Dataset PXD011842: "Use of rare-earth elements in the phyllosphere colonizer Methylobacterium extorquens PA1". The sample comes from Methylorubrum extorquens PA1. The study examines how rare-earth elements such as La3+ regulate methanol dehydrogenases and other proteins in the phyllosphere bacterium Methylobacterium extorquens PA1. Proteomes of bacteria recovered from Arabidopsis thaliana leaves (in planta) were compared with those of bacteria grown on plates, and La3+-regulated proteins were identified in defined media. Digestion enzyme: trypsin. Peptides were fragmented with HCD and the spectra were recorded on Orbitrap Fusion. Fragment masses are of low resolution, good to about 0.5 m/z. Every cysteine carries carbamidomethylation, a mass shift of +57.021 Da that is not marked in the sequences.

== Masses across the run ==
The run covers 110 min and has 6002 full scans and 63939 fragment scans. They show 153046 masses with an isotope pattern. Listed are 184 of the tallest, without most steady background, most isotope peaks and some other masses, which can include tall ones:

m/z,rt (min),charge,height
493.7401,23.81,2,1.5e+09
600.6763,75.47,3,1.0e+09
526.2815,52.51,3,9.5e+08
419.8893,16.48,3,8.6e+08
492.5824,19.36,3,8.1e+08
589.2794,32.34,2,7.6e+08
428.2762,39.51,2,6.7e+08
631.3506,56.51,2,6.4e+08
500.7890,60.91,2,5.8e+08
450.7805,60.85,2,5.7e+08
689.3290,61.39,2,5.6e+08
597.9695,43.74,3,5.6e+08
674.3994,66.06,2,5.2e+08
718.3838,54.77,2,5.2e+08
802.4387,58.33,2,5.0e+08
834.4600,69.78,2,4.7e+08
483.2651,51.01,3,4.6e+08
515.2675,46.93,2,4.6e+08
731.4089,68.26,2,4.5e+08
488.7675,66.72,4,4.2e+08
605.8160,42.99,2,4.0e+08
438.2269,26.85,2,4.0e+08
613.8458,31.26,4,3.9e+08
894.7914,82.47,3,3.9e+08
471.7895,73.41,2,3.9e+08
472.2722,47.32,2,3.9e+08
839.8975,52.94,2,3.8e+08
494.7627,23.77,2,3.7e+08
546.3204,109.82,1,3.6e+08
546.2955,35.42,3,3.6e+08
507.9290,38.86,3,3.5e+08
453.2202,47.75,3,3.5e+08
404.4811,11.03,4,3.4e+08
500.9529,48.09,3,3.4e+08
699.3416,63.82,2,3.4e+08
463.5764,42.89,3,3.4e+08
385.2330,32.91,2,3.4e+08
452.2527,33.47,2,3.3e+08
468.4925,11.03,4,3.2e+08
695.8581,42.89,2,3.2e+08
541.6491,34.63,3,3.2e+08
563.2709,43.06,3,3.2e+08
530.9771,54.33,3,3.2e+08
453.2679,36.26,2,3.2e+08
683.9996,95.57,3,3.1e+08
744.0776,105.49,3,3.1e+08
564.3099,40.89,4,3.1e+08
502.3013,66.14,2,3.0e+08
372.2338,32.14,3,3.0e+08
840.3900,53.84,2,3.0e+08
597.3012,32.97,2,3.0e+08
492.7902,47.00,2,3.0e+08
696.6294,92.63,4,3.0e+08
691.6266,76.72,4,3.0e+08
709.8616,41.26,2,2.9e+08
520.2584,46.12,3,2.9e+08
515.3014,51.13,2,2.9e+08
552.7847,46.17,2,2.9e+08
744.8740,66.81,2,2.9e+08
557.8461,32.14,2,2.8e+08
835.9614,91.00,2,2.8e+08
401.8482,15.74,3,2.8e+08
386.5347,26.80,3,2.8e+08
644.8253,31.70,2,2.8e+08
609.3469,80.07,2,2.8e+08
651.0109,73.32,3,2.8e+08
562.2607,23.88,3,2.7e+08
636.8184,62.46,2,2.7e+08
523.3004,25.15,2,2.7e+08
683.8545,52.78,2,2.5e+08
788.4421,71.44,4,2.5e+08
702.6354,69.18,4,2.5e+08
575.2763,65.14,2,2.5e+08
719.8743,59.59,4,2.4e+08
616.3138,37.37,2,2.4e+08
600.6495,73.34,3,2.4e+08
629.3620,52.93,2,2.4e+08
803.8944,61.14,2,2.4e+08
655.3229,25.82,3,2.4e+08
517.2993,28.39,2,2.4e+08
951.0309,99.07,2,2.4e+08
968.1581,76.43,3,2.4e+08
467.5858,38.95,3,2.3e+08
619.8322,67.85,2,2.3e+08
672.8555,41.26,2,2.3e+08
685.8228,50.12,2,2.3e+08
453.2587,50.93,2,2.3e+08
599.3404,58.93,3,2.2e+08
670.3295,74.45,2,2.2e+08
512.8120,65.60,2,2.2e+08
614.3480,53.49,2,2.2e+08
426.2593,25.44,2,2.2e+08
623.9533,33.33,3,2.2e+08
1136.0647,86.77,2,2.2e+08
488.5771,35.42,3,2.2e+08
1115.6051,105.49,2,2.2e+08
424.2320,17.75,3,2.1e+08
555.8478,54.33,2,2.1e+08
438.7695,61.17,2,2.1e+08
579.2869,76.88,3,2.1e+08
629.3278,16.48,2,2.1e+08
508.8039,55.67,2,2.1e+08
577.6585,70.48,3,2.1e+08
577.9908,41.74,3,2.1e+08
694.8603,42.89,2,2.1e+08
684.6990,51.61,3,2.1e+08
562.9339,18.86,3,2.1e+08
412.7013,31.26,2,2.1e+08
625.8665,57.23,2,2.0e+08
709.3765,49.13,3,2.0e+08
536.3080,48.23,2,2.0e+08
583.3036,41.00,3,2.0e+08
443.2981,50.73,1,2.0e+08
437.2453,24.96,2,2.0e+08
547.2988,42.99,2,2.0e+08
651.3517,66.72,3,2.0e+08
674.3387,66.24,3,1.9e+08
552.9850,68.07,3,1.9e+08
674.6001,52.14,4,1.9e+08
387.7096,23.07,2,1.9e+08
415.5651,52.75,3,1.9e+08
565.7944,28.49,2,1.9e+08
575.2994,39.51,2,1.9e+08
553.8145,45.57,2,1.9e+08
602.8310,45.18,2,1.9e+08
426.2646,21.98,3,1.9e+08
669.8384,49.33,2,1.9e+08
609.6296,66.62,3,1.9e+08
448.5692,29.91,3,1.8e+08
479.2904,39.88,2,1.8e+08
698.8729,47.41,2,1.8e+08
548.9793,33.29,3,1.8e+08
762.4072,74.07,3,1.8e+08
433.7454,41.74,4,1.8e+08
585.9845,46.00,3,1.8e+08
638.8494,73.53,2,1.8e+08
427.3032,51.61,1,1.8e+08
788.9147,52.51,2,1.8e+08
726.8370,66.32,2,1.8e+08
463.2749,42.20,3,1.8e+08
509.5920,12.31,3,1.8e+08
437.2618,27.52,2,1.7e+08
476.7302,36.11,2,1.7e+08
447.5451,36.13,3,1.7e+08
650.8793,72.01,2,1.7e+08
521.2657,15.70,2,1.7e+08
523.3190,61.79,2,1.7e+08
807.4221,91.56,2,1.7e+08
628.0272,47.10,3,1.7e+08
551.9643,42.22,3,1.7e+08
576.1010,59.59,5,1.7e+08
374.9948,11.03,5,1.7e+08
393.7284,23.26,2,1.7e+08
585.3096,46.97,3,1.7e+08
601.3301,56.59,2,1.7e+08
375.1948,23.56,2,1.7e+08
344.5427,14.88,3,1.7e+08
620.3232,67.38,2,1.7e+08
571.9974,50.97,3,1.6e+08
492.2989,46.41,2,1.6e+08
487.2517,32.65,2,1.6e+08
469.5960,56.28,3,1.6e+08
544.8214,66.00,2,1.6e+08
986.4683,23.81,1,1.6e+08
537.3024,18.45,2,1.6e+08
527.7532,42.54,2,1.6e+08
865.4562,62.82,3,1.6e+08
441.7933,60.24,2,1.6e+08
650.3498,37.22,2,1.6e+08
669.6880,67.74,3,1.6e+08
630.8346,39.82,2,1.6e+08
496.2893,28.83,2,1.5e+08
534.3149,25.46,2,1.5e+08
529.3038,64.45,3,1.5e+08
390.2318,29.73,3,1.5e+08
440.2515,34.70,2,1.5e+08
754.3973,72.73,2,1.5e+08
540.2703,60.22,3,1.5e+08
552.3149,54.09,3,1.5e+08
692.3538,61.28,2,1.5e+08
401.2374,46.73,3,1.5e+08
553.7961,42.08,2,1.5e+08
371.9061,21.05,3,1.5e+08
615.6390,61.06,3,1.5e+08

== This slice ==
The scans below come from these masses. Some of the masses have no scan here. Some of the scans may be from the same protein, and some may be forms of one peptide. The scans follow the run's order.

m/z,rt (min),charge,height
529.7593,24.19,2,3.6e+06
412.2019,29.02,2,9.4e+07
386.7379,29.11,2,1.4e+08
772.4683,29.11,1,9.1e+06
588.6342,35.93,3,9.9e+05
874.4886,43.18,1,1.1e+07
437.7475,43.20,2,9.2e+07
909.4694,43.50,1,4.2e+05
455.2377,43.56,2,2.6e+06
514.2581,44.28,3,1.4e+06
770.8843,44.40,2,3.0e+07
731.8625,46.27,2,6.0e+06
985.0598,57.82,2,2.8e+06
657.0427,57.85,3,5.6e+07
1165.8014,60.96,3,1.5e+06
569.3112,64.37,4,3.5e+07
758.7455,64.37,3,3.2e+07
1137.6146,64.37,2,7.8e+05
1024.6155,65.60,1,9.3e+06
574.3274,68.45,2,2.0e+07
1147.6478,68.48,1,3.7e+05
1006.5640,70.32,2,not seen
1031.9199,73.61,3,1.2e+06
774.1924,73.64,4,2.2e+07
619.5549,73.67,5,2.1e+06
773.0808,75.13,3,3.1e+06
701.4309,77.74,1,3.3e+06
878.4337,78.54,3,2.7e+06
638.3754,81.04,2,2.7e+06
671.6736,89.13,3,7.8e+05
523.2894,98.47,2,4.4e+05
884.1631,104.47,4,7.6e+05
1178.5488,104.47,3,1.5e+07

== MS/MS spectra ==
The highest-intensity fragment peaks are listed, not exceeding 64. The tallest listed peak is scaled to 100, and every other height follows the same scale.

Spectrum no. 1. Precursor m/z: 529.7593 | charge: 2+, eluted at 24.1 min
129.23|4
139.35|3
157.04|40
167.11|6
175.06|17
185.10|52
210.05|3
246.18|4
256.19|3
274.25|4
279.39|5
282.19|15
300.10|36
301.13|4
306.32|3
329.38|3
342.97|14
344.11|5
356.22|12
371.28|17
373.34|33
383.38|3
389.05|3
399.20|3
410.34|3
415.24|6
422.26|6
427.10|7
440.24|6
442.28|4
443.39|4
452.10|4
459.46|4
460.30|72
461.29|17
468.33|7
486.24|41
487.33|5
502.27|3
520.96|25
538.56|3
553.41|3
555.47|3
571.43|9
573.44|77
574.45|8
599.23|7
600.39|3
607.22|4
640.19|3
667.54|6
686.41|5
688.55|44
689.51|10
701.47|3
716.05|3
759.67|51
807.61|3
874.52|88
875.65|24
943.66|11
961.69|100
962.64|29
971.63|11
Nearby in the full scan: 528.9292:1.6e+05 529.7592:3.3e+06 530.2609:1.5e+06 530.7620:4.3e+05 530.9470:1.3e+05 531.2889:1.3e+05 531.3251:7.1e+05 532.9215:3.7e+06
Fragment assignments: 157.04 is a2+, 167.11 is b2-H2O+, 175.06 is y1+, 185.10 is b2+, 282.19 is b3-H2O+, 300.10 is b3+, 356.22 is y3-NH3+, 371.28 is b4+, 373.34 is y3+, 442.28 is y4-H2O+, 443.39 is y4-NH3+, 460.30 is y4+, 461.29 is y4+ isotope, 468.33 is b5-H2O+, 486.24 is b5+, 487.33 is b5+ isotope, 520.96 is parent-H2O++, 555.47 is y5-H2O+, 571.43 is a6+, 573.44 is y5+, 574.45 is y5+ isotope, 599.23 is b6+, 600.39 is b6+ isotope, 686.41 is b7+, 688.55 is y6+, 689.51 is y6+ isotope, 759.67 is y7+, 874.52 is y8+, 875.65 is y8+ isotope, 943.66 is y9-H2O+, 961.69 is y9+, 962.64 is y9+ isotope
Match: PSDADLSPTR
P(correct): 99%
Source protein: Glycine--tRNA ligase alpha subunit (glyQ, A0AAX3WA08, Methylorubrum extorquens)

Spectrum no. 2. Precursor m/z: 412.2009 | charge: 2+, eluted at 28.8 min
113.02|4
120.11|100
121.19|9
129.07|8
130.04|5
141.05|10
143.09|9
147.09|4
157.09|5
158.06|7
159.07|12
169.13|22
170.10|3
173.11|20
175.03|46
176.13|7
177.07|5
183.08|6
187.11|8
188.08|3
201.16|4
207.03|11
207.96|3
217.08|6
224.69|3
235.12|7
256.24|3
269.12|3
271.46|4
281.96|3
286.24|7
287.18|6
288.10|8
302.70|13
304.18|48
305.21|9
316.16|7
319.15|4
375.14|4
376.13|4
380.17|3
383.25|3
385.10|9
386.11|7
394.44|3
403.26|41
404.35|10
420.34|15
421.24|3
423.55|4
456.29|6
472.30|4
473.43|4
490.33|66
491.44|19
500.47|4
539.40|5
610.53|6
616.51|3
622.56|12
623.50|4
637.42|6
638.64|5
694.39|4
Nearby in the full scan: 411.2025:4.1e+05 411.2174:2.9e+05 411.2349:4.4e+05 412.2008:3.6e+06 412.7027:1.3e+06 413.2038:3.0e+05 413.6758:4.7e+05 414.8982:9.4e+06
Fragment assignments: 120.11 is Imm-F, 157.09 is y1-H2O+, 159.07 is a2+, 169.13 is b2-H2O+, 175.03 is y1+, 187.11 is b2+, 286.24 is y2-H2O+, 304.18 is y2+, 316.16 is b3-H2O+, 421.24 is b4+, 472.30 is y4-H2O+, 490.33 is y4+, 491.44 is y4+ isotope, 637.42 is y5+, 694.39 is y6+
Match: EGFSVER
P(correct): 99%
Source protein: Large ribosomal subunit protein bL9 (rplI, A9W8G1, Methylorubrum extorquens)

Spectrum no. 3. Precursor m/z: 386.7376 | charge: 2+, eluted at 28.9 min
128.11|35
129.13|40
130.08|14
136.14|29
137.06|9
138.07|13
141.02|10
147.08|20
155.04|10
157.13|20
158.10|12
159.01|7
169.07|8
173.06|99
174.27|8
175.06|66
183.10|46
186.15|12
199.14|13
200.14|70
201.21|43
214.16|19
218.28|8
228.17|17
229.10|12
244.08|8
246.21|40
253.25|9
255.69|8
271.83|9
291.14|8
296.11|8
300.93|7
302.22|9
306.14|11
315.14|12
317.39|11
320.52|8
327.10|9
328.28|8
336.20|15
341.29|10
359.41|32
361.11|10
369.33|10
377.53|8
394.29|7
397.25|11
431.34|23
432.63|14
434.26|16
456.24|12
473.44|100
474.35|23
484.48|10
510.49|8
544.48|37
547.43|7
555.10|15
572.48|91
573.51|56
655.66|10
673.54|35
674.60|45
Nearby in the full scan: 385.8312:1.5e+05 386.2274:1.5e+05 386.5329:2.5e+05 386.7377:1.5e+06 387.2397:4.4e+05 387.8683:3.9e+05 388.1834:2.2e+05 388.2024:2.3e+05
Fragment assignments: 246.21 is y2+, 341.29 is y3-H2O+, 359.41 is y3+, 473.44 is y4+, 474.35 is y4+ isotope, 510.49 is b5-NH3+, 572.48 is y5+, 673.54 is y6+
Match: VTVNIAR
P(correct): 99%
Source protein: Large ribosomal subunit protein bL9 (rplI, A9W8G1, Methylorubrum extorquens)

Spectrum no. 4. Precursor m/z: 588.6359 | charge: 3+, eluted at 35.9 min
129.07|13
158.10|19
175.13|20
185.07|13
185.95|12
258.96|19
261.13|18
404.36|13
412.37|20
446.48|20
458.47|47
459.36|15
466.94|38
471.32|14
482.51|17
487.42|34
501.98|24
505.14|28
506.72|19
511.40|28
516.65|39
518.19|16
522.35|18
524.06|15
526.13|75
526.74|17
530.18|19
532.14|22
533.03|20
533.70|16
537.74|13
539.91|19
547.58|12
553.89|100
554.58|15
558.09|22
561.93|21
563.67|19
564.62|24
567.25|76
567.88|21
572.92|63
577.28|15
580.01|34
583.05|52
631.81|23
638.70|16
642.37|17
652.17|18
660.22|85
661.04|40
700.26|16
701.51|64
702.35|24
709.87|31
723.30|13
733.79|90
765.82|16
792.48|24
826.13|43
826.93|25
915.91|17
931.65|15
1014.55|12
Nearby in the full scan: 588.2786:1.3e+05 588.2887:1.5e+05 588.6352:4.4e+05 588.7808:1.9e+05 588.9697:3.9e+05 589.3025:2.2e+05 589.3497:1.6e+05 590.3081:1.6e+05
Fragment assignments: 158.10 is y1-NH3+, 175.13 is y1+, 466.94 is y8++, 516.65 is y9++, 532.14 is y14+++, 567.25 is y10++, 583.05 is parent-H2O+++, 631.81 is y11++, 660.22 is y12++, 701.51 is y6-H2O+, 702.35 is y6-H2O+ isotope, 733.79 is y13++, 826.13 is y15++
Match: LGQM(ox)GETVNVRPGYAR
P(correct): 90%
Source protein: Large ribosomal subunit protein bL9 (rplI, A9W8G1, Methylorubrum extorquens)

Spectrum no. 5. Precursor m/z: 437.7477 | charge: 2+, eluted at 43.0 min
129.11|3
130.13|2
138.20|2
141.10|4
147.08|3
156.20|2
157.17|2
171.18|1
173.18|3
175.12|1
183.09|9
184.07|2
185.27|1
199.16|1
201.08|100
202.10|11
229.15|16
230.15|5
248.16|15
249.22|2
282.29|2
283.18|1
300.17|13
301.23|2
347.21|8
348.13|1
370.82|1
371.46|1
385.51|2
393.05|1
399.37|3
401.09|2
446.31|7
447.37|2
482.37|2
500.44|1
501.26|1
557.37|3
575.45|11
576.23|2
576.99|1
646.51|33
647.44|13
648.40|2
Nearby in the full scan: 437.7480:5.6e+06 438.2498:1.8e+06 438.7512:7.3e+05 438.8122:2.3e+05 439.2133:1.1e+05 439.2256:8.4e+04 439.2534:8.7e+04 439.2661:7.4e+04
Fragment assignments: 129.11 is y1-H2O+, 147.08 is y1+, 201.08 is a2+, 229.15 is b2+, 248.16 is y2+, 300.17 is b3+, 347.21 is y3+, 446.31 is y4+, 447.37 is y4+ isotope, 557.37 is y5-H2O+, 575.45 is y5+, 646.51 is y6+, 647.44 is y6+ isotope
Match: DLAEVVTK
P(correct): 99%
Source protein: Large ribosomal subunit protein bL9 (rplI, A9W8G1, Methylorubrum extorquens)

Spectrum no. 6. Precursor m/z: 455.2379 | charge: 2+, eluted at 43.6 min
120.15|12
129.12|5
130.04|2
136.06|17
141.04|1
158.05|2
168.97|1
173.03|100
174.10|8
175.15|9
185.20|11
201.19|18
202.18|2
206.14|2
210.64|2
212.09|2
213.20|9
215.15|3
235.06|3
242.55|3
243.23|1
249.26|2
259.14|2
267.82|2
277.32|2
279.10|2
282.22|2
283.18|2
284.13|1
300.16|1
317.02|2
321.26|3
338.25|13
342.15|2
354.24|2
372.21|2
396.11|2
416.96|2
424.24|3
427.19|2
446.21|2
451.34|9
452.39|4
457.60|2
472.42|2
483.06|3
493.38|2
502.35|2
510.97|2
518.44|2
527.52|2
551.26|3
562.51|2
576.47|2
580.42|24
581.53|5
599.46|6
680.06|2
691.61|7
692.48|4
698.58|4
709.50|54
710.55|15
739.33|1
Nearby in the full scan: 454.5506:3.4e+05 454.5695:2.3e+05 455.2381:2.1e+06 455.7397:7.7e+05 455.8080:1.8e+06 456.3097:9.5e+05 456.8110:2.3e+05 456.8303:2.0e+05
Fragment assignments: 136.06 is Imm-Y, 173.03 is a2+, 175.15 is y1+, 201.19 is b2+, 321.26 is y2-NH3+, 338.25 is y2+, 451.34 is y3+, 452.39 is y3+ isotope, 580.42 is y4+, 581.53 is y4+ isotope, 709.50 is y5+, 710.55 is y5+ isotope
Match: SLEELYR
P(correct): 99%
Source protein: Tol-Pal system protein TolQ (tolQ, A0AAX3WGP1, Methylorubrum extorquens)

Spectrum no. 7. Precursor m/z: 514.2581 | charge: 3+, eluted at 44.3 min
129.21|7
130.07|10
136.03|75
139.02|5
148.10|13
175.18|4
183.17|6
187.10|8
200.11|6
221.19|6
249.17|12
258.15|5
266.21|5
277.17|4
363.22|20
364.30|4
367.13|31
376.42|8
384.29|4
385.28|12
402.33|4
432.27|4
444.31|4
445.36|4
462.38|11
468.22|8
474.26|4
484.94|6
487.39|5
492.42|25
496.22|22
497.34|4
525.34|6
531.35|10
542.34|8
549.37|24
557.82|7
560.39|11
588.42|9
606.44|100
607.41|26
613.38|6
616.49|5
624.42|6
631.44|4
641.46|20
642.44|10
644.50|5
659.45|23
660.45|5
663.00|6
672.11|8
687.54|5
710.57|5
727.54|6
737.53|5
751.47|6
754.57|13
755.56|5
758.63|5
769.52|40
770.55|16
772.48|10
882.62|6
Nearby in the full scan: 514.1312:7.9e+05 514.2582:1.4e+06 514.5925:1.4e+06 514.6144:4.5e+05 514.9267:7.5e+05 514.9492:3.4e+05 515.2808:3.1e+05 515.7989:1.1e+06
Fragment assignments: 136.03 is Imm-Y, 175.18 is y1+, 363.22 is y3+, 364.30 is y3+ isotope, 376.42 is y7-H2O++, 384.29 is b4-H2O+, 385.28 is y7++ or b4-NH3+, 402.33 is b4+, 445.36 is y4-NH3+, 462.38 is y4+, 531.35 is y5-H2O+ or b11-H2O++, 542.34 is b6-H2O+, 549.37 is y5+, 560.39 is b6+, 588.42 is y6-H2O+, 606.44 is y6+, 607.41 is y6+ isotope, 659.45 is b7+, 660.45 is b7+ isotope, 751.47 is y7-H2O+, 769.52 is y7+, 770.55 is y7+ isotope, 772.48 is b8+, 882.62 is y8+
Match: QSGETGVLYGSVSTR
P(correct): 99%
Source protein: Large ribosomal subunit protein bL9 (rplI, A9W8G1, Methylorubrum extorquens)

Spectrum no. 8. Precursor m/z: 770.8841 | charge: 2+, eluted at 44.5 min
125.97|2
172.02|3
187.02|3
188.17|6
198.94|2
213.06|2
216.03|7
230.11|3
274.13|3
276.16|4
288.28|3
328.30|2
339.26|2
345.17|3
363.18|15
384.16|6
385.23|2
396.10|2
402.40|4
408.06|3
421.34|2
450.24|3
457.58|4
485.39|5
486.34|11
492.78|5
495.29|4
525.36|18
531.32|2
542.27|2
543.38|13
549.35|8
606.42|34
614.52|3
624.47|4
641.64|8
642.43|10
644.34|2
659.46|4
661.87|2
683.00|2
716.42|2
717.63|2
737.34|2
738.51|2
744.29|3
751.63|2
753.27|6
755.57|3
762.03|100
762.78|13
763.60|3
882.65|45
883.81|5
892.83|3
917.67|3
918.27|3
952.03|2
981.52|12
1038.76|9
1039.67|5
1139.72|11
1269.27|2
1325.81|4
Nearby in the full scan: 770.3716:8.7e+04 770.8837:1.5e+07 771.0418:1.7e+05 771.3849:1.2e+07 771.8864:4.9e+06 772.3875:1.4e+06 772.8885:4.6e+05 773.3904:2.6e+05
Same neutral mass as scan 7, at another charge and at about the same time. Recurring here: that scan's b4+, b7+, y3+, y5+, y6+ and y8+.
Fragment assignments: 188.17 is a2+, 216.03 is b2+, 276.16 is y2+, 363.18 is y3+, 384.16 is b4-H2O+, 402.40 is b4+, 485.39 is b5-H2O+, 486.34 is b5-NH3+, 531.32 is y5-H2O+, 542.27 is b6-H2O+, 543.38 is b6-NH3+, 549.35 is y5+, 606.42 is y6+, 642.43 is b7-NH3+, 659.46 is b7+, 755.57 is b8-NH3+, 762.03 is parent-H2O++, 762.78 is parent-NH3++, 882.65 is y8+, 883.81 is y8+ isotope, 917.67 is b9-H2O+, 981.52 is y9+, 1038.76 is y10+, 1039.67 is y10+ isotope, 1139.72 is y11+, 1325.81 is y13+
Match: QSGETGVLYGSVSTR
P(correct): 99%
Source protein: Large ribosomal subunit protein bL9 (rplI, A9W8G1, Methylorubrum extorquens)

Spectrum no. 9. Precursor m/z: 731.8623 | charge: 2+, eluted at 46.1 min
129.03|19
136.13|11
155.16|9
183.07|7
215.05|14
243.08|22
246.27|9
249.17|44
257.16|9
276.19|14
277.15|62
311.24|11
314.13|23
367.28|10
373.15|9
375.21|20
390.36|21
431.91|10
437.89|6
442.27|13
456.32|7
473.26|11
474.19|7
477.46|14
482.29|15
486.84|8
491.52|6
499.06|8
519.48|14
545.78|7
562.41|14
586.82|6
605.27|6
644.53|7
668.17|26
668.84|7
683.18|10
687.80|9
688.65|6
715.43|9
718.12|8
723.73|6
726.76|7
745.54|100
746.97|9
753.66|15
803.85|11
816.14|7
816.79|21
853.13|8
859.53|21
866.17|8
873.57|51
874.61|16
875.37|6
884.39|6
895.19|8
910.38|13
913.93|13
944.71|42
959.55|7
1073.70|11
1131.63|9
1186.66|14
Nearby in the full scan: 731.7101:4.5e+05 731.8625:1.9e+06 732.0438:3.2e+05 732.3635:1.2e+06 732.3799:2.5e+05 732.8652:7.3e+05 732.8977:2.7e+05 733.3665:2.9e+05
Fragment assignments: 136.13 is Imm-Y, 246.27 is y2+, 249.17 is a2+, 277.15 is b2+, 390.36 is b3+, 491.52 is a4+, 519.48 is b4+ or y5+, 562.41 is a5+, 745.54 is y7+, 816.79 is y8+, 873.57 is y9+, 874.61 is y9+ isotope, 944.71 is y10+, 1073.70 is y11+, 1186.66 is y12+
Match: LYLEAGAPESEGAR
P(correct): 99%
Source protein: Glycine--tRNA ligase alpha subunit (glyQ, A0AAX3WA08, Methylorubrum extorquens)

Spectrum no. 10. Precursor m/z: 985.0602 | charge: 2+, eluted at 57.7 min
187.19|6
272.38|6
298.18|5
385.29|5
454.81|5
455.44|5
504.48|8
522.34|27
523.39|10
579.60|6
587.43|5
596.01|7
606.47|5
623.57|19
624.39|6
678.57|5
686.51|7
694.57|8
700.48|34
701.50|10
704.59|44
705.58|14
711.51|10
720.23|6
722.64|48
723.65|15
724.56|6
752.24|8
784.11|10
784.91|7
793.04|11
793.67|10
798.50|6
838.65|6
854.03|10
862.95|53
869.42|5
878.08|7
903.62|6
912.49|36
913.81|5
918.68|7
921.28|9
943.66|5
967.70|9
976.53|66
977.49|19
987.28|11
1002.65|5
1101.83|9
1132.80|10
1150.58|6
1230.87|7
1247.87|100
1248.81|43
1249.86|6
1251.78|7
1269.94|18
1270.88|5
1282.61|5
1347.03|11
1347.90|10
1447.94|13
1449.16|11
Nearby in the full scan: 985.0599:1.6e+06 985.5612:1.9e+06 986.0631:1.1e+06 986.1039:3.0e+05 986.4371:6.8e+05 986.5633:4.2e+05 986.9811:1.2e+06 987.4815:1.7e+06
Fragment assignments: 187.19 is a2+, 272.38 is b3+, 385.29 is b4+, 504.48 is b5-H2O+, 522.34 is b5+, 523.39 is b5+ isotope, 623.57 is b6+, 624.39 is b6+ isotope, 694.57 is a7+, 700.48 is y6+, 701.50 is y6+ isotope, 704.59 is b7-H2O+, 705.58 is b7-H2O+ isotope, 722.64 is b7+, 723.65 is b7+ isotope, 784.11 is y14-H2O++, 793.04 is y14++, 862.95 is b16++, 878.08 is y16++, 912.49 is b17++, 918.68 is b9+, 976.53 is parent-H2O++, 1132.80 is b11+, 1230.87 is y11-NH3+, 1247.87 is y11+, 1248.81 is y11+ isotope, 1251.78 is b12-H2O+, 1269.94 is b12+, 1270.88 is b12+ isotope, 1347.03 is y12+, 1347.90 is y12+ isotope, 1447.94 is y13+
Match: TLGLHTVPVTLHPEVEVK
P(correct): 99%
Source protein: Large ribosomal subunit protein bL9 (rplI, A9W8G1, Methylorubrum extorquens)

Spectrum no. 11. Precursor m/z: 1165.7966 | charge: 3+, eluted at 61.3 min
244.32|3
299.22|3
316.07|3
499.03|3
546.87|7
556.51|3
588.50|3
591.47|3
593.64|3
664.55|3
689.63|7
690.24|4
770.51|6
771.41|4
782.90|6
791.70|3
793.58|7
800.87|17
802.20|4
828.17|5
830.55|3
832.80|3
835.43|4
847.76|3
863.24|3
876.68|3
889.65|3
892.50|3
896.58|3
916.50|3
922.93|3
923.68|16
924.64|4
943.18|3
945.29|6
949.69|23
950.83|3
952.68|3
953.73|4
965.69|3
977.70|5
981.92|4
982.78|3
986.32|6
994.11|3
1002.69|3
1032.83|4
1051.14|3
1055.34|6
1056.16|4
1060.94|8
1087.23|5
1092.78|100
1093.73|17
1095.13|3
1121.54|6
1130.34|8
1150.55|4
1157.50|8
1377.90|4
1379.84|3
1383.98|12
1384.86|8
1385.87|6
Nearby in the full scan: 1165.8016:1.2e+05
Fragment assignments: none made
Match: not identified

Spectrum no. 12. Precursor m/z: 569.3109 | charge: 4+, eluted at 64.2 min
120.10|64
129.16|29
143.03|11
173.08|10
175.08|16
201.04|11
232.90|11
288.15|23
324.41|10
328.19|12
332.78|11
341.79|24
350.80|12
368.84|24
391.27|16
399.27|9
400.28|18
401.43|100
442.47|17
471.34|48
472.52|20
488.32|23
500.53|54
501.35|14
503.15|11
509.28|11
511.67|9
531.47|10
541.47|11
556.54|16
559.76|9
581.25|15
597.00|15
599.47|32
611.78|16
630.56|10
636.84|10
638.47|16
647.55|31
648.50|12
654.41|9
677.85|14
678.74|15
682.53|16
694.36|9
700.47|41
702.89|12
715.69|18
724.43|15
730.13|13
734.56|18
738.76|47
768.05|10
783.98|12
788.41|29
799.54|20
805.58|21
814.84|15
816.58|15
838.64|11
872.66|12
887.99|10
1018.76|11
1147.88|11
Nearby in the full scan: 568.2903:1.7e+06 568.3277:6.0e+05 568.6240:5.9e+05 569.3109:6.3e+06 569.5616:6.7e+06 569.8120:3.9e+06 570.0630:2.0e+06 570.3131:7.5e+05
Fragment assignments: 120.10 is Imm-F, 324.41 is y5++, 350.80 is b6++, 400.28 is b3+, 401.43 is y3+, 471.34 is b4+, 472.52 is b4+ isotope, 500.53 is y4+, 501.35 is y4+ isotope, 559.76 is y15+++, 599.47 is b5+, 630.56 is y5-NH3+, 638.47 is y11++, 647.55 is y5+, 648.50 is y5+ isotope, 678.74 is b12++, 700.47 is b6+, 734.56 is y6+, 738.76 is y13++, 788.41 is y14++, 799.54 is b7+, 805.58 is b15-H2O++, 814.84 is b15++, 838.64 is y15++, 887.99 is b16++, 1147.88 is y10+
Match: RNEAQTVAEKLDGQSFVLIR
P(correct): 99%
Source protein: Large ribosomal subunit protein bL9 (rplI, A9W8G1, Methylorubrum extorquens)

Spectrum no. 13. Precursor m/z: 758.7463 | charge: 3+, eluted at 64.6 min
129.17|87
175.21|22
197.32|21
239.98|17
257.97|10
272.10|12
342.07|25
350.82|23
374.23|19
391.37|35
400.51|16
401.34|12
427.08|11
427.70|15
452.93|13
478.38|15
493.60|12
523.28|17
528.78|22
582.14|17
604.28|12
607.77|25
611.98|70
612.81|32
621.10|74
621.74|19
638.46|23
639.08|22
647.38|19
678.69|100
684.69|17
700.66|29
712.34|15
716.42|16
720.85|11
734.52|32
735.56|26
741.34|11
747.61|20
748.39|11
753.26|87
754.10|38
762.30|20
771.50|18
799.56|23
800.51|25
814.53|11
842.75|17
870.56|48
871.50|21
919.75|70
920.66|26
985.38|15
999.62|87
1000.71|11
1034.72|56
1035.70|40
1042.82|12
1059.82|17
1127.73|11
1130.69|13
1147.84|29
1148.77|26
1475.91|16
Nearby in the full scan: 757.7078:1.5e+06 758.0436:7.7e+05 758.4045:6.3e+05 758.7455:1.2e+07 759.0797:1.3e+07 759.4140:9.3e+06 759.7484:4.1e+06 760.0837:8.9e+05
Same neutral mass as scan 12, in a different charge state and at about the same time. Recurring here: that scan's b6++, b7+, b12++, b15++, y6+, y10+ and y11++.
Fragment assignments: 129.17 is a1+, 175.21 is y1+, 350.82 is b6++, 400.51 is b7++, 452.93 is b12+++, 611.98 is b11-H2O++, 621.10 is b11++, 638.46 is y11++, 678.69 is b12++, 734.52 is y6+, 799.56 is b7+, 814.53 is b15++, 870.56 is b8+, 871.50 is b8+ isotope, 919.75 is y8+, 920.66 is y8+ isotope, 985.38 is b18-H2O++, 999.62 is b9+, 1000.71 is b9+ isotope, 1034.72 is y9+, 1035.70 is y9+ isotope, 1059.82 is y19++, 1127.73 is b10+, 1147.84 is y10+, 1148.77 is y10+ isotope, 1475.91 is y13+
Match: RNEAQTVAEKLDGQSFVLIR
P(correct): 99%
Source protein: Large ribosomal subunit protein bL9 (rplI, A9W8G1, Methylorubrum extorquens)

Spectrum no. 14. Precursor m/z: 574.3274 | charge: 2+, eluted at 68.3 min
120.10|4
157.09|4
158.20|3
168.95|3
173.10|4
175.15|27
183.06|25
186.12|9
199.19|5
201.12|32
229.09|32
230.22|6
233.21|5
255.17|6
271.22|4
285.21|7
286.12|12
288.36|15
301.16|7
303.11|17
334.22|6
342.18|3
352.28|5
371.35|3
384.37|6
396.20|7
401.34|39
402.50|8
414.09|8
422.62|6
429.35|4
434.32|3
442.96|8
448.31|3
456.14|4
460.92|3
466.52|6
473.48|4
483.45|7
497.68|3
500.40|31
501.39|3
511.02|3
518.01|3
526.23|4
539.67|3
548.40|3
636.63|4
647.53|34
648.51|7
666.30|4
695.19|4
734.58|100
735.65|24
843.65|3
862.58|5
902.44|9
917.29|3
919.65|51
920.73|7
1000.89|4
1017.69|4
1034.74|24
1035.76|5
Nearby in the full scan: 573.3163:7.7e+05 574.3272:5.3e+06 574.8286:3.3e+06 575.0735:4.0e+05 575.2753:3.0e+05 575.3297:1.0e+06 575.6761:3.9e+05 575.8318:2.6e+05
Against scan 12, this peptide measures about 1126.57 Da lighter. The peaks in common include scan 12's y3+, y4+, y5+ and y6+.
Fragment assignments: 120.10 is Imm-F, 157.09 is y1-H2O+, 175.15 is y1+, 201.12 is a2+, 229.09 is b2+, 271.22 is y2-NH3+, 286.12 is b3+, 288.36 is y2+, 384.37 is y3-NH3+, 396.20 is b4-H2O+, 401.34 is y3+, 402.50 is y3+ isotope, 414.09 is b4+, 500.40 is y4+, 647.53 is y5+, 734.58 is y6+, 735.65 is y6+ isotope, 843.65 is b8-NH3+, 862.58 is y7+, 902.44 is y8-NH3+, 919.65 is y8+, 920.73 is y8+ isotope, 1017.69 is y9-NH3+, 1034.74 is y9+, 1035.76 is y9+ isotope
Match: LDGQSFVLIR
P(correct): 99%
Source protein: Large ribosomal subunit protein bL9 (rplI, A9W8G1, Methylorubrum extorquens)

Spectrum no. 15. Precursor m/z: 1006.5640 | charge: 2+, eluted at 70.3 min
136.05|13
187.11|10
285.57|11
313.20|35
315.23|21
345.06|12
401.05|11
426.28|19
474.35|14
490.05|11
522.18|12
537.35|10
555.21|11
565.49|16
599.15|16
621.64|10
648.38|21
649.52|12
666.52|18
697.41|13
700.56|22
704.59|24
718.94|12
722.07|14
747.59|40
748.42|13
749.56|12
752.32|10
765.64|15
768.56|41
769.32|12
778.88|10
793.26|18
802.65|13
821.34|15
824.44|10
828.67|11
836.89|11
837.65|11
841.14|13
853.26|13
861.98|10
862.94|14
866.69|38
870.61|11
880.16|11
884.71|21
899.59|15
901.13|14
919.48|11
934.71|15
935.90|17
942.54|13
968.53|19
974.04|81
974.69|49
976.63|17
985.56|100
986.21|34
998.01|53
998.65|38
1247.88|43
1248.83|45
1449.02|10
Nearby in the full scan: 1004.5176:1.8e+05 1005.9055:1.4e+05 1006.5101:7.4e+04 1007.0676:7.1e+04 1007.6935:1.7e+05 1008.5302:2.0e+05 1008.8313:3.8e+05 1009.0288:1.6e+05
Relative to scan 10, this peptide measures about 43.01 Da heavier. Shared peaks include that scan's y6+, y11+ and y14++. Moved by the same mass: scan 10's b3+ to 315.23, b5+ to 565.49, b6+ to 666.52, b7+ to 765.64.
Fragment assignments: 315.23 is b3+, 474.35 is y4+, 565.49 is b5+, 666.52 is b6+, 700.56 is y6+, 747.59 is b7-H2O+, 748.42 is b7-H2O+ isotope, 765.64 is b7+, 793.26 is y14++, 934.71 is y17++, 998.01 is parent-H2O++, 1247.88 is y11+
Match: (carb)-TLGLHTVPVTLHPEVEVK
P(correct): 80%
Source protein: Large ribosomal subunit protein bL9 (rplI, A9W8G1, Methylorubrum extorquens), if the peptide is right

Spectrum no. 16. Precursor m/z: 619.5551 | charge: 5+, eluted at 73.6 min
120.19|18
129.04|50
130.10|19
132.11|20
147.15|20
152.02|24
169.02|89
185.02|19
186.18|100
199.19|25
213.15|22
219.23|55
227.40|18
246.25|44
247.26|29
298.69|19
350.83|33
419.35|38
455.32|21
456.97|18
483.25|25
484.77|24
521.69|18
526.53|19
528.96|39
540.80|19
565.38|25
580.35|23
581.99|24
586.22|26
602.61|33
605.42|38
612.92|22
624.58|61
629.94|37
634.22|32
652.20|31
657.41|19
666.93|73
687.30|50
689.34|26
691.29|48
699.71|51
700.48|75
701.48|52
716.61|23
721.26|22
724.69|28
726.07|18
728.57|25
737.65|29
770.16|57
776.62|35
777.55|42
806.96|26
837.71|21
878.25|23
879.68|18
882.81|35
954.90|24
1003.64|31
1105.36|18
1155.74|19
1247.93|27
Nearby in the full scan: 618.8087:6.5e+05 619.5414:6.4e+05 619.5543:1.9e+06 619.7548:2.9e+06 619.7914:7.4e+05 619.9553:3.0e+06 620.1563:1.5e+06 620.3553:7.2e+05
Against scan 10, the neutral mass is about 1124.63 Da heavier. The peaks in common include scan 10's y6+, y11+ and y16++.
Fragment assignments: 120.19 is Imm-F, 147.15 is y1+, 186.18 is b2+, 246.25 is y2+, 350.83 is y6++, 419.35 is y7++, 526.53 is y9++, 624.58 is y11++, 657.41 is y18+++, 700.48 is y6+, 724.69 is y13++, 737.65 is y20+++, 770.16 is y21+++, 837.71 is y7+, 878.25 is y16++, 1247.93 is y11+
Match: GQFVLNQPIKTLGLHTVPVTLHPEVEVK
P(correct): 99%
Source protein: Large ribosomal subunit protein bL9 (rplI, A9W8G1, Methylorubrum extorquens)

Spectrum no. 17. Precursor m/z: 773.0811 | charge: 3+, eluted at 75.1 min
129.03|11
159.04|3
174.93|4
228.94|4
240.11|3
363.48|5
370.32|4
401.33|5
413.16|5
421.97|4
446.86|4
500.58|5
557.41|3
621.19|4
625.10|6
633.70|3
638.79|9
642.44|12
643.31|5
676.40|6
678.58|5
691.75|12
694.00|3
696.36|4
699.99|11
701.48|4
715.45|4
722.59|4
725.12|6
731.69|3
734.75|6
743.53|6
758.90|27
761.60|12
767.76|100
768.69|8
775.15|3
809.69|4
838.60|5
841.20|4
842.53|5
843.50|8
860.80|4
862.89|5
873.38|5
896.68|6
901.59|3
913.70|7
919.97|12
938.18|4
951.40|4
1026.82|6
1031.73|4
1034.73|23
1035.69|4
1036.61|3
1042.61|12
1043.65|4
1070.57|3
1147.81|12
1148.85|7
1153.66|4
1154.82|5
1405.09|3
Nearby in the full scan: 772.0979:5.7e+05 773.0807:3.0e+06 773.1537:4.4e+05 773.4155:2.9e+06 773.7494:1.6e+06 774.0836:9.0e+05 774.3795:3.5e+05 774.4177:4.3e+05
Relative to scan 13, this peptide measures about 43.00 Da heavier. Recurring here: that scan's y6+, y9+, y10+ and y11++. Moved by the same mass, divided by the ion's charge: that scan's b7+ to 842.53, b7++ to 421.97, b8+ to 913.70, b9+ to 1042.61, b12++ to 699.99.
Fragment assignments: 421.97 is b7++, 500.58 is y4+, 638.79 is y11++, 642.44 is b5+ or b11++, 691.75 is b12-NH3++, 699.99 is b12++, 734.75 is y6+, 743.53 is b6+, 838.60 is y15++, 842.53 is b7+, 913.70 is b8+, 938.18 is y17++, 1034.73 is y9+, 1035.69 is y9+ isotope, 1042.61 is b9+, 1043.65 is b9+ isotope, 1147.81 is y10+, 1148.85 is y10+ isotope
Match: (carb)-RNEAQTVAEKLDGQSFVLIR
P(correct): 80%
Source protein: Large ribosomal subunit protein bL9 (rplI, A9W8G1, Methylorubrum extorquens), if the peptide is right

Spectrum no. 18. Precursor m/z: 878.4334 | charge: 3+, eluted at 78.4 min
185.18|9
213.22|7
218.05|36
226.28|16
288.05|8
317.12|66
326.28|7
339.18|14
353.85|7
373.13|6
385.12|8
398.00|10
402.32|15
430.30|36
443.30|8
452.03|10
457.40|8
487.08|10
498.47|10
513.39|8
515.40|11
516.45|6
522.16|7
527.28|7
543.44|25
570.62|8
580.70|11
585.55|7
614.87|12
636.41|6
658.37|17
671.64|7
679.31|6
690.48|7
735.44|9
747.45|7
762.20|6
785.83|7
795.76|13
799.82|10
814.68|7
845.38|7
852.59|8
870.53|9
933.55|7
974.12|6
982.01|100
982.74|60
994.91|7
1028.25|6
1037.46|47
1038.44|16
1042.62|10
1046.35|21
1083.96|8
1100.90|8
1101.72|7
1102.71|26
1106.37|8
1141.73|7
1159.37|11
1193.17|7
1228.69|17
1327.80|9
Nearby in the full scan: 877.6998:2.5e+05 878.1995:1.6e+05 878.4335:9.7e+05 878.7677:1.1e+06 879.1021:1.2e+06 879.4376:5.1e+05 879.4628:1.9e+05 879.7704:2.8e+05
Fragment assignments: 218.05 is b2+, 317.12 is b3+, 402.32 is a4+, 430.30 is b4+, 543.44 is b5+ or y5-H2O+, 614.87 is y12++, 658.37 is y6+, 735.44 is y20+++, 795.76 is b15++, 933.55 is y17++, 982.01 is y18++, 1037.46 is b19++, 1102.71 is y20++, 1159.37 is y21++, 1228.69 is y12+, 1327.80 is y13+
Match: GCVILQPYDMEVGAGTFHPATTLR
P(correct): 99%
Source protein: Glycine--tRNA ligase alpha subunit (glyQ, A0AAX3WA08, Methylorubrum extorquens)

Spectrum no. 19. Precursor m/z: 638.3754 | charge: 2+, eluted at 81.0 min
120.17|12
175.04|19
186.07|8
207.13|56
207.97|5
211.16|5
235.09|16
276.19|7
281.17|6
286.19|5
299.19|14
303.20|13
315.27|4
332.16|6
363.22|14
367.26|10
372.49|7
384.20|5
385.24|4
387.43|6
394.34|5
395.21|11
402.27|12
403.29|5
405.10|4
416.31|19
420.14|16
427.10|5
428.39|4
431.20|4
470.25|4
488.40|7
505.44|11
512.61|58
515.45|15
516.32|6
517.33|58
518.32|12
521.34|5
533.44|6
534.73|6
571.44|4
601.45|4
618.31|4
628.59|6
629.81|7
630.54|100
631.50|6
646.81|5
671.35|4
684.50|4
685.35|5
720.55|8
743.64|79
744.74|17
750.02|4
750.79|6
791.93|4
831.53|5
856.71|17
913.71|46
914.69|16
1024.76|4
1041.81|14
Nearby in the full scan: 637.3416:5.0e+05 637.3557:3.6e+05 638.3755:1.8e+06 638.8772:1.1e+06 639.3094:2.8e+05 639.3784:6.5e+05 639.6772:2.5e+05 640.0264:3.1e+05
Fragment assignments: 120.17 is Imm-F, 175.04 is y1+, 207.13 is a2+, 235.09 is b2+, 286.19 is y2-NH3+, 303.20 is y2+, 363.22 is b3+, 372.49 is y6++, 402.27 is b4-H2O+, 416.31 is y3+, 420.14 is b4+, 512.61 is y9-H2O++, 515.45 is b5-H2O+, 517.33 is y4+, 518.32 is y4+ isotope, 521.34 is y9++, 533.44 is b5+, 630.54 is y5+, 631.50 is y5+ isotope, 743.64 is y6+, 744.74 is y6+ isotope, 856.71 is y7+, 913.71 is y8+, 914.69 is y8+ isotope, 1024.76 is y9-NH3+, 1041.81 is y9+
Match: SFQGLILTLQR
P(correct): 99%
Source protein: Glycine--tRNA ligase alpha subunit (glyQ, A0AAX3WA08, Methylorubrum extorquens)

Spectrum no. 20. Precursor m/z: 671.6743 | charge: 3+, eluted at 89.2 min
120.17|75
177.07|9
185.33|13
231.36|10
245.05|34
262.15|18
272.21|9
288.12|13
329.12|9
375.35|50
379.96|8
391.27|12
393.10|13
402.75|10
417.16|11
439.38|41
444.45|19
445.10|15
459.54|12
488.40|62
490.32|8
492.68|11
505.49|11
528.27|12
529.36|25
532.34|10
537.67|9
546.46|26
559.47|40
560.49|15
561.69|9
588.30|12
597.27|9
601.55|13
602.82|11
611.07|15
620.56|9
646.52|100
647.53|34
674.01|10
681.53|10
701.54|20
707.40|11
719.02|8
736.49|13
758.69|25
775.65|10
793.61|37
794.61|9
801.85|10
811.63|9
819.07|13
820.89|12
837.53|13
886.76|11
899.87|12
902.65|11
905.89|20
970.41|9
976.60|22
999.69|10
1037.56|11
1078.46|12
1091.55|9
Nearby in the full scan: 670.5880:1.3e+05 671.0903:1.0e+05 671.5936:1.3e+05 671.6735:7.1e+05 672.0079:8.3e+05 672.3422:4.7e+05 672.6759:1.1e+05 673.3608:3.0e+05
Fragment assignments: 120.17 is Imm-F, 245.05 is y4++, 262.15 is y2+, 375.35 is y3+, 379.96 is b7++, 488.40 is y4+, 559.47 is y5+, 560.49 is y5+ isotope, 611.07 is b11++, 646.52 is y6+, 647.53 is y6+ isotope, 701.54 is b6+, 719.02 is b13-H2O++, 793.61 is y7+, 794.61 is y7+ isotope, 899.87 is y16++, 976.60 is b9+, 1037.56 is y9+, 1091.55 is b10+
Match: SQSRLEGFADEFSAILSR
P(correct): 99%
Source protein: Tol-Pal system protein TolQ (tolQ, A0AAX3WGP1, Methylorubrum extorquens)

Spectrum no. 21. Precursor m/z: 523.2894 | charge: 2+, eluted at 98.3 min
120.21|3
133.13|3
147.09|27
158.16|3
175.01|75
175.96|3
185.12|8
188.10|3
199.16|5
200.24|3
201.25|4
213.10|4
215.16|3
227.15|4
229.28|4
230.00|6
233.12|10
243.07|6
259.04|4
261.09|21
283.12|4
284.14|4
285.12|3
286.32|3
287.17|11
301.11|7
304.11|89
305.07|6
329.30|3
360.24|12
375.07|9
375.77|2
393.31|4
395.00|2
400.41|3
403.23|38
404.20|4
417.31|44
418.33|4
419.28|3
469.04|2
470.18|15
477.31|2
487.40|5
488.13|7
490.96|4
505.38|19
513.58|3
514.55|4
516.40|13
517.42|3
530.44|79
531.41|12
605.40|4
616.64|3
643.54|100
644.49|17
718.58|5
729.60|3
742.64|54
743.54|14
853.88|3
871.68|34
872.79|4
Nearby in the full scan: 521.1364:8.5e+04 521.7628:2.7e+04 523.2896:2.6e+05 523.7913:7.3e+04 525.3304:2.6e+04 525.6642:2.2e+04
Fragment assignments: none made
Match: no reliable match

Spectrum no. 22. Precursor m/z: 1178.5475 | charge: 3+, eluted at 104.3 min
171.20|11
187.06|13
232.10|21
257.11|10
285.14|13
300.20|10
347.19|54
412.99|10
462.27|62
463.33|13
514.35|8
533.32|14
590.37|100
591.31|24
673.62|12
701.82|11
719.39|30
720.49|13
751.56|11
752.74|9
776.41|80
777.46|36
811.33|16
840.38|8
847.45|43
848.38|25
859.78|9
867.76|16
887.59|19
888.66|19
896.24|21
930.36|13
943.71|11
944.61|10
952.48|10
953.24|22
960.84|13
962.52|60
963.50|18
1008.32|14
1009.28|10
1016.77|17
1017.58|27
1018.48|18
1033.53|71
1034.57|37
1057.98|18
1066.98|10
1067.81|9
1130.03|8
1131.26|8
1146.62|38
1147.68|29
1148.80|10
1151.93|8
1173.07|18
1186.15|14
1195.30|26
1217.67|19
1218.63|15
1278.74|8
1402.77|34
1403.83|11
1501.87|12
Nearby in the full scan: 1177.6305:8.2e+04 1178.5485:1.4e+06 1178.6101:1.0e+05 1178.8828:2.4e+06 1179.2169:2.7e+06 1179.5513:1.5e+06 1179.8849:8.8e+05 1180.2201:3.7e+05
Fragment assignments: 232.10 is y2+ or y4++, 347.19 is y3+, 462.27 is y4+, 463.33 is y4+ isotope, 533.32 is y5+, 590.37 is y6+, 591.31 is y6+ isotope, 673.62 is y14++, 719.39 is y7+, 720.49 is y7+ isotope, 751.56 is y16++, 776.41 is y8+, 777.46 is y8+ isotope, 847.45 is y9+, 848.38 is y9+ isotope, 867.76 is b15++, 896.24 is b16++, 943.71 is b17-H2O++, 952.48 is b17++, 962.52 is y10+, 963.50 is y10+ isotope, 1033.53 is y11+, 1034.57 is y11+ isotope, 1066.98 is b19++, 1146.62 is y12+, 1147.68 is y12+ isotope, 1217.67 is y13+, 1218.63 is y13+ isotope, 1402.77 is y15+, 1403.83 is y15+ isotope, 1501.87 is y16+
Match: GESVTEREQFNLDDLGLEVGQALADAGEGADDRG
P(correct): 99%
Source protein: Large ribosomal subunit protein bL9 (rplI, A9W8G1, Methylorubrum extorquens)

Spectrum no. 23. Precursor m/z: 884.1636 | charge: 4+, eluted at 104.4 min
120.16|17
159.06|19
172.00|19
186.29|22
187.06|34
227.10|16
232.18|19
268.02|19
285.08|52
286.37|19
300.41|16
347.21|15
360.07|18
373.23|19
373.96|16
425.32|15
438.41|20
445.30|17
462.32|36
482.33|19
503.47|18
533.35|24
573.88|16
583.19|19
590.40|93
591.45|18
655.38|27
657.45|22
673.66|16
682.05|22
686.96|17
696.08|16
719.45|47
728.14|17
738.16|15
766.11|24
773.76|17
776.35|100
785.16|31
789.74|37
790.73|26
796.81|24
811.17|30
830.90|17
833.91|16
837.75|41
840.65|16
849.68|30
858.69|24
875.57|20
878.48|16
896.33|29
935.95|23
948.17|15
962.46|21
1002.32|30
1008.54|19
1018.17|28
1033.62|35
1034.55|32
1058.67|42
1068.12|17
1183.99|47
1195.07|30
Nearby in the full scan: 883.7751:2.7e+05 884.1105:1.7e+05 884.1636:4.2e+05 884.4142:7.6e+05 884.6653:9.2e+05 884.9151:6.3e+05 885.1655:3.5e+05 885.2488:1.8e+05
Same neutral mass as scan 22, at another charge and at about the same time. Recurring here: that scan's y4+, y5+, y6+, y7+, y8+, y10+, y11+ and y14++.
Fragment assignments: 120.16 is Imm-F, 187.06 is b2+, 232.18 is y2+, 347.21 is y3+, 373.23 is b4+, 462.32 is y4+, 533.35 is y5+, 590.40 is y6+, 591.45 is y6+ isotope, 673.66 is y14++, 696.08 is b12++, 719.45 is y7+, 776.35 is y8+, 811.17 is b14++, 962.46 is y10+, 1033.62 is y11+
Match: GESVTEREQFNLDDLGLEVGQALADAGEGADDRG
P(correct): 90%
Source protein: Large ribosomal subunit protein bL9 (rplI, A9W8G1, Methylorubrum extorquens)

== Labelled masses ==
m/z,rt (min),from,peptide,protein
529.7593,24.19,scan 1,PSDADLSPTR,glyQ
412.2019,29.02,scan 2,EGFSVER,rplI
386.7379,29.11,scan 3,VTVNIAR,rplI
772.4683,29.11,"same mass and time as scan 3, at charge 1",VTVNIAR,rplI
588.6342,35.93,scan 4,LGQM(ox)GETVNVRPGYAR,rplI
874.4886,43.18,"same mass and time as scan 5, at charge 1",DLAEVVTK,rplI
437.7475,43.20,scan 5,DLAEVVTK,rplI
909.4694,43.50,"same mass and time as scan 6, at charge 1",SLEELYR,tolQ
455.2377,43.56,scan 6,SLEELYR,tolQ
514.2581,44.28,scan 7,QSGETGVLYGSVSTR,rplI
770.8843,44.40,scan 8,QSGETGVLYGSVSTR,rplI
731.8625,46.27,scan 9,LYLEAGAPESEGAR,glyQ
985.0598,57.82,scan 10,TLGLHTVPVTLHPEVEVK,rplI
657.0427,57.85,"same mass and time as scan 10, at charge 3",TLGLHTVPVTLHPEVEVK,rplI
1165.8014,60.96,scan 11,unassigned,-
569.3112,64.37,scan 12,RNEAQTVAEKLDGQSFVLIR,rplI
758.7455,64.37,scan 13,RNEAQTVAEKLDGQSFVLIR,rplI
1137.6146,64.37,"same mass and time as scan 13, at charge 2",RNEAQTVAEKLDGQSFVLIR,rplI
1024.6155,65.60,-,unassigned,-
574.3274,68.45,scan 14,LDGQSFVLIR,rplI
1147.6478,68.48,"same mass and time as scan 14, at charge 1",LDGQSFVLIR,rplI
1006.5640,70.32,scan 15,(carb)-TLGLHTVPVTLHPEVEVK (uncertain),"rplI, if the peptide is right"
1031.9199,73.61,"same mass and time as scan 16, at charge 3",GQFVLNQPIKTLGLHTVPVTLHPEVEVK,rplI
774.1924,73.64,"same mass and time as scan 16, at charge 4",GQFVLNQPIKTLGLHTVPVTLHPEVEVK,rplI
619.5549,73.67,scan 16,GQFVLNQPIKTLGLHTVPVTLHPEVEVK,rplI
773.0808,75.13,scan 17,(carb)-RNEAQTVAEKLDGQSFVLIR (uncertain),"rplI, if the peptide is right"
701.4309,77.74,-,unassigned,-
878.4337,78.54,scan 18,GCVILQPYDMEVGAGTFHPATTLR,glyQ
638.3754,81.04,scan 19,SFQGLILTLQR,glyQ
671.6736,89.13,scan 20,SQSRLEGFADEFSAILSR,tolQ
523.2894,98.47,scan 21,unassigned,-
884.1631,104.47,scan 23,GESVTEREQFNLDDLGLEVGQALADAGEGADDRG,rplI
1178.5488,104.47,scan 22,GESVTEREQFNLDDLGLEVGQALADAGEGADDRG,rplI

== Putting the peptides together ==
- Scans 1, 9, 18 and 19: 4 peptides of Glycine--tRNA ligase alpha subunit (glyQ, A0AAX3WA08, Methylorubrum extorquens). These scans cover residues 2-22, 28-51 and 237-250 of its 312 residues.
- Scans 2, 3, 4, 5, 7, 8, 10, 12, 13, 14, 16, 22 and 23: 10 peptides of Large ribosomal subunit protein bL9 (rplI, A9W8G1, Methylorubrum extorquens). These scans cover residues 12-27, 62-146 and 157-190 of its 190 residues. Scans 15 and 17 may belong here too.
- Scans 6 and 20: 2 peptides of Tol-Pal system protein TolQ (tolQ, A0AAX3WGP1, Methylorubrum extorquens). These scans cover residues 72-78 and 211-228 of its 238 residues.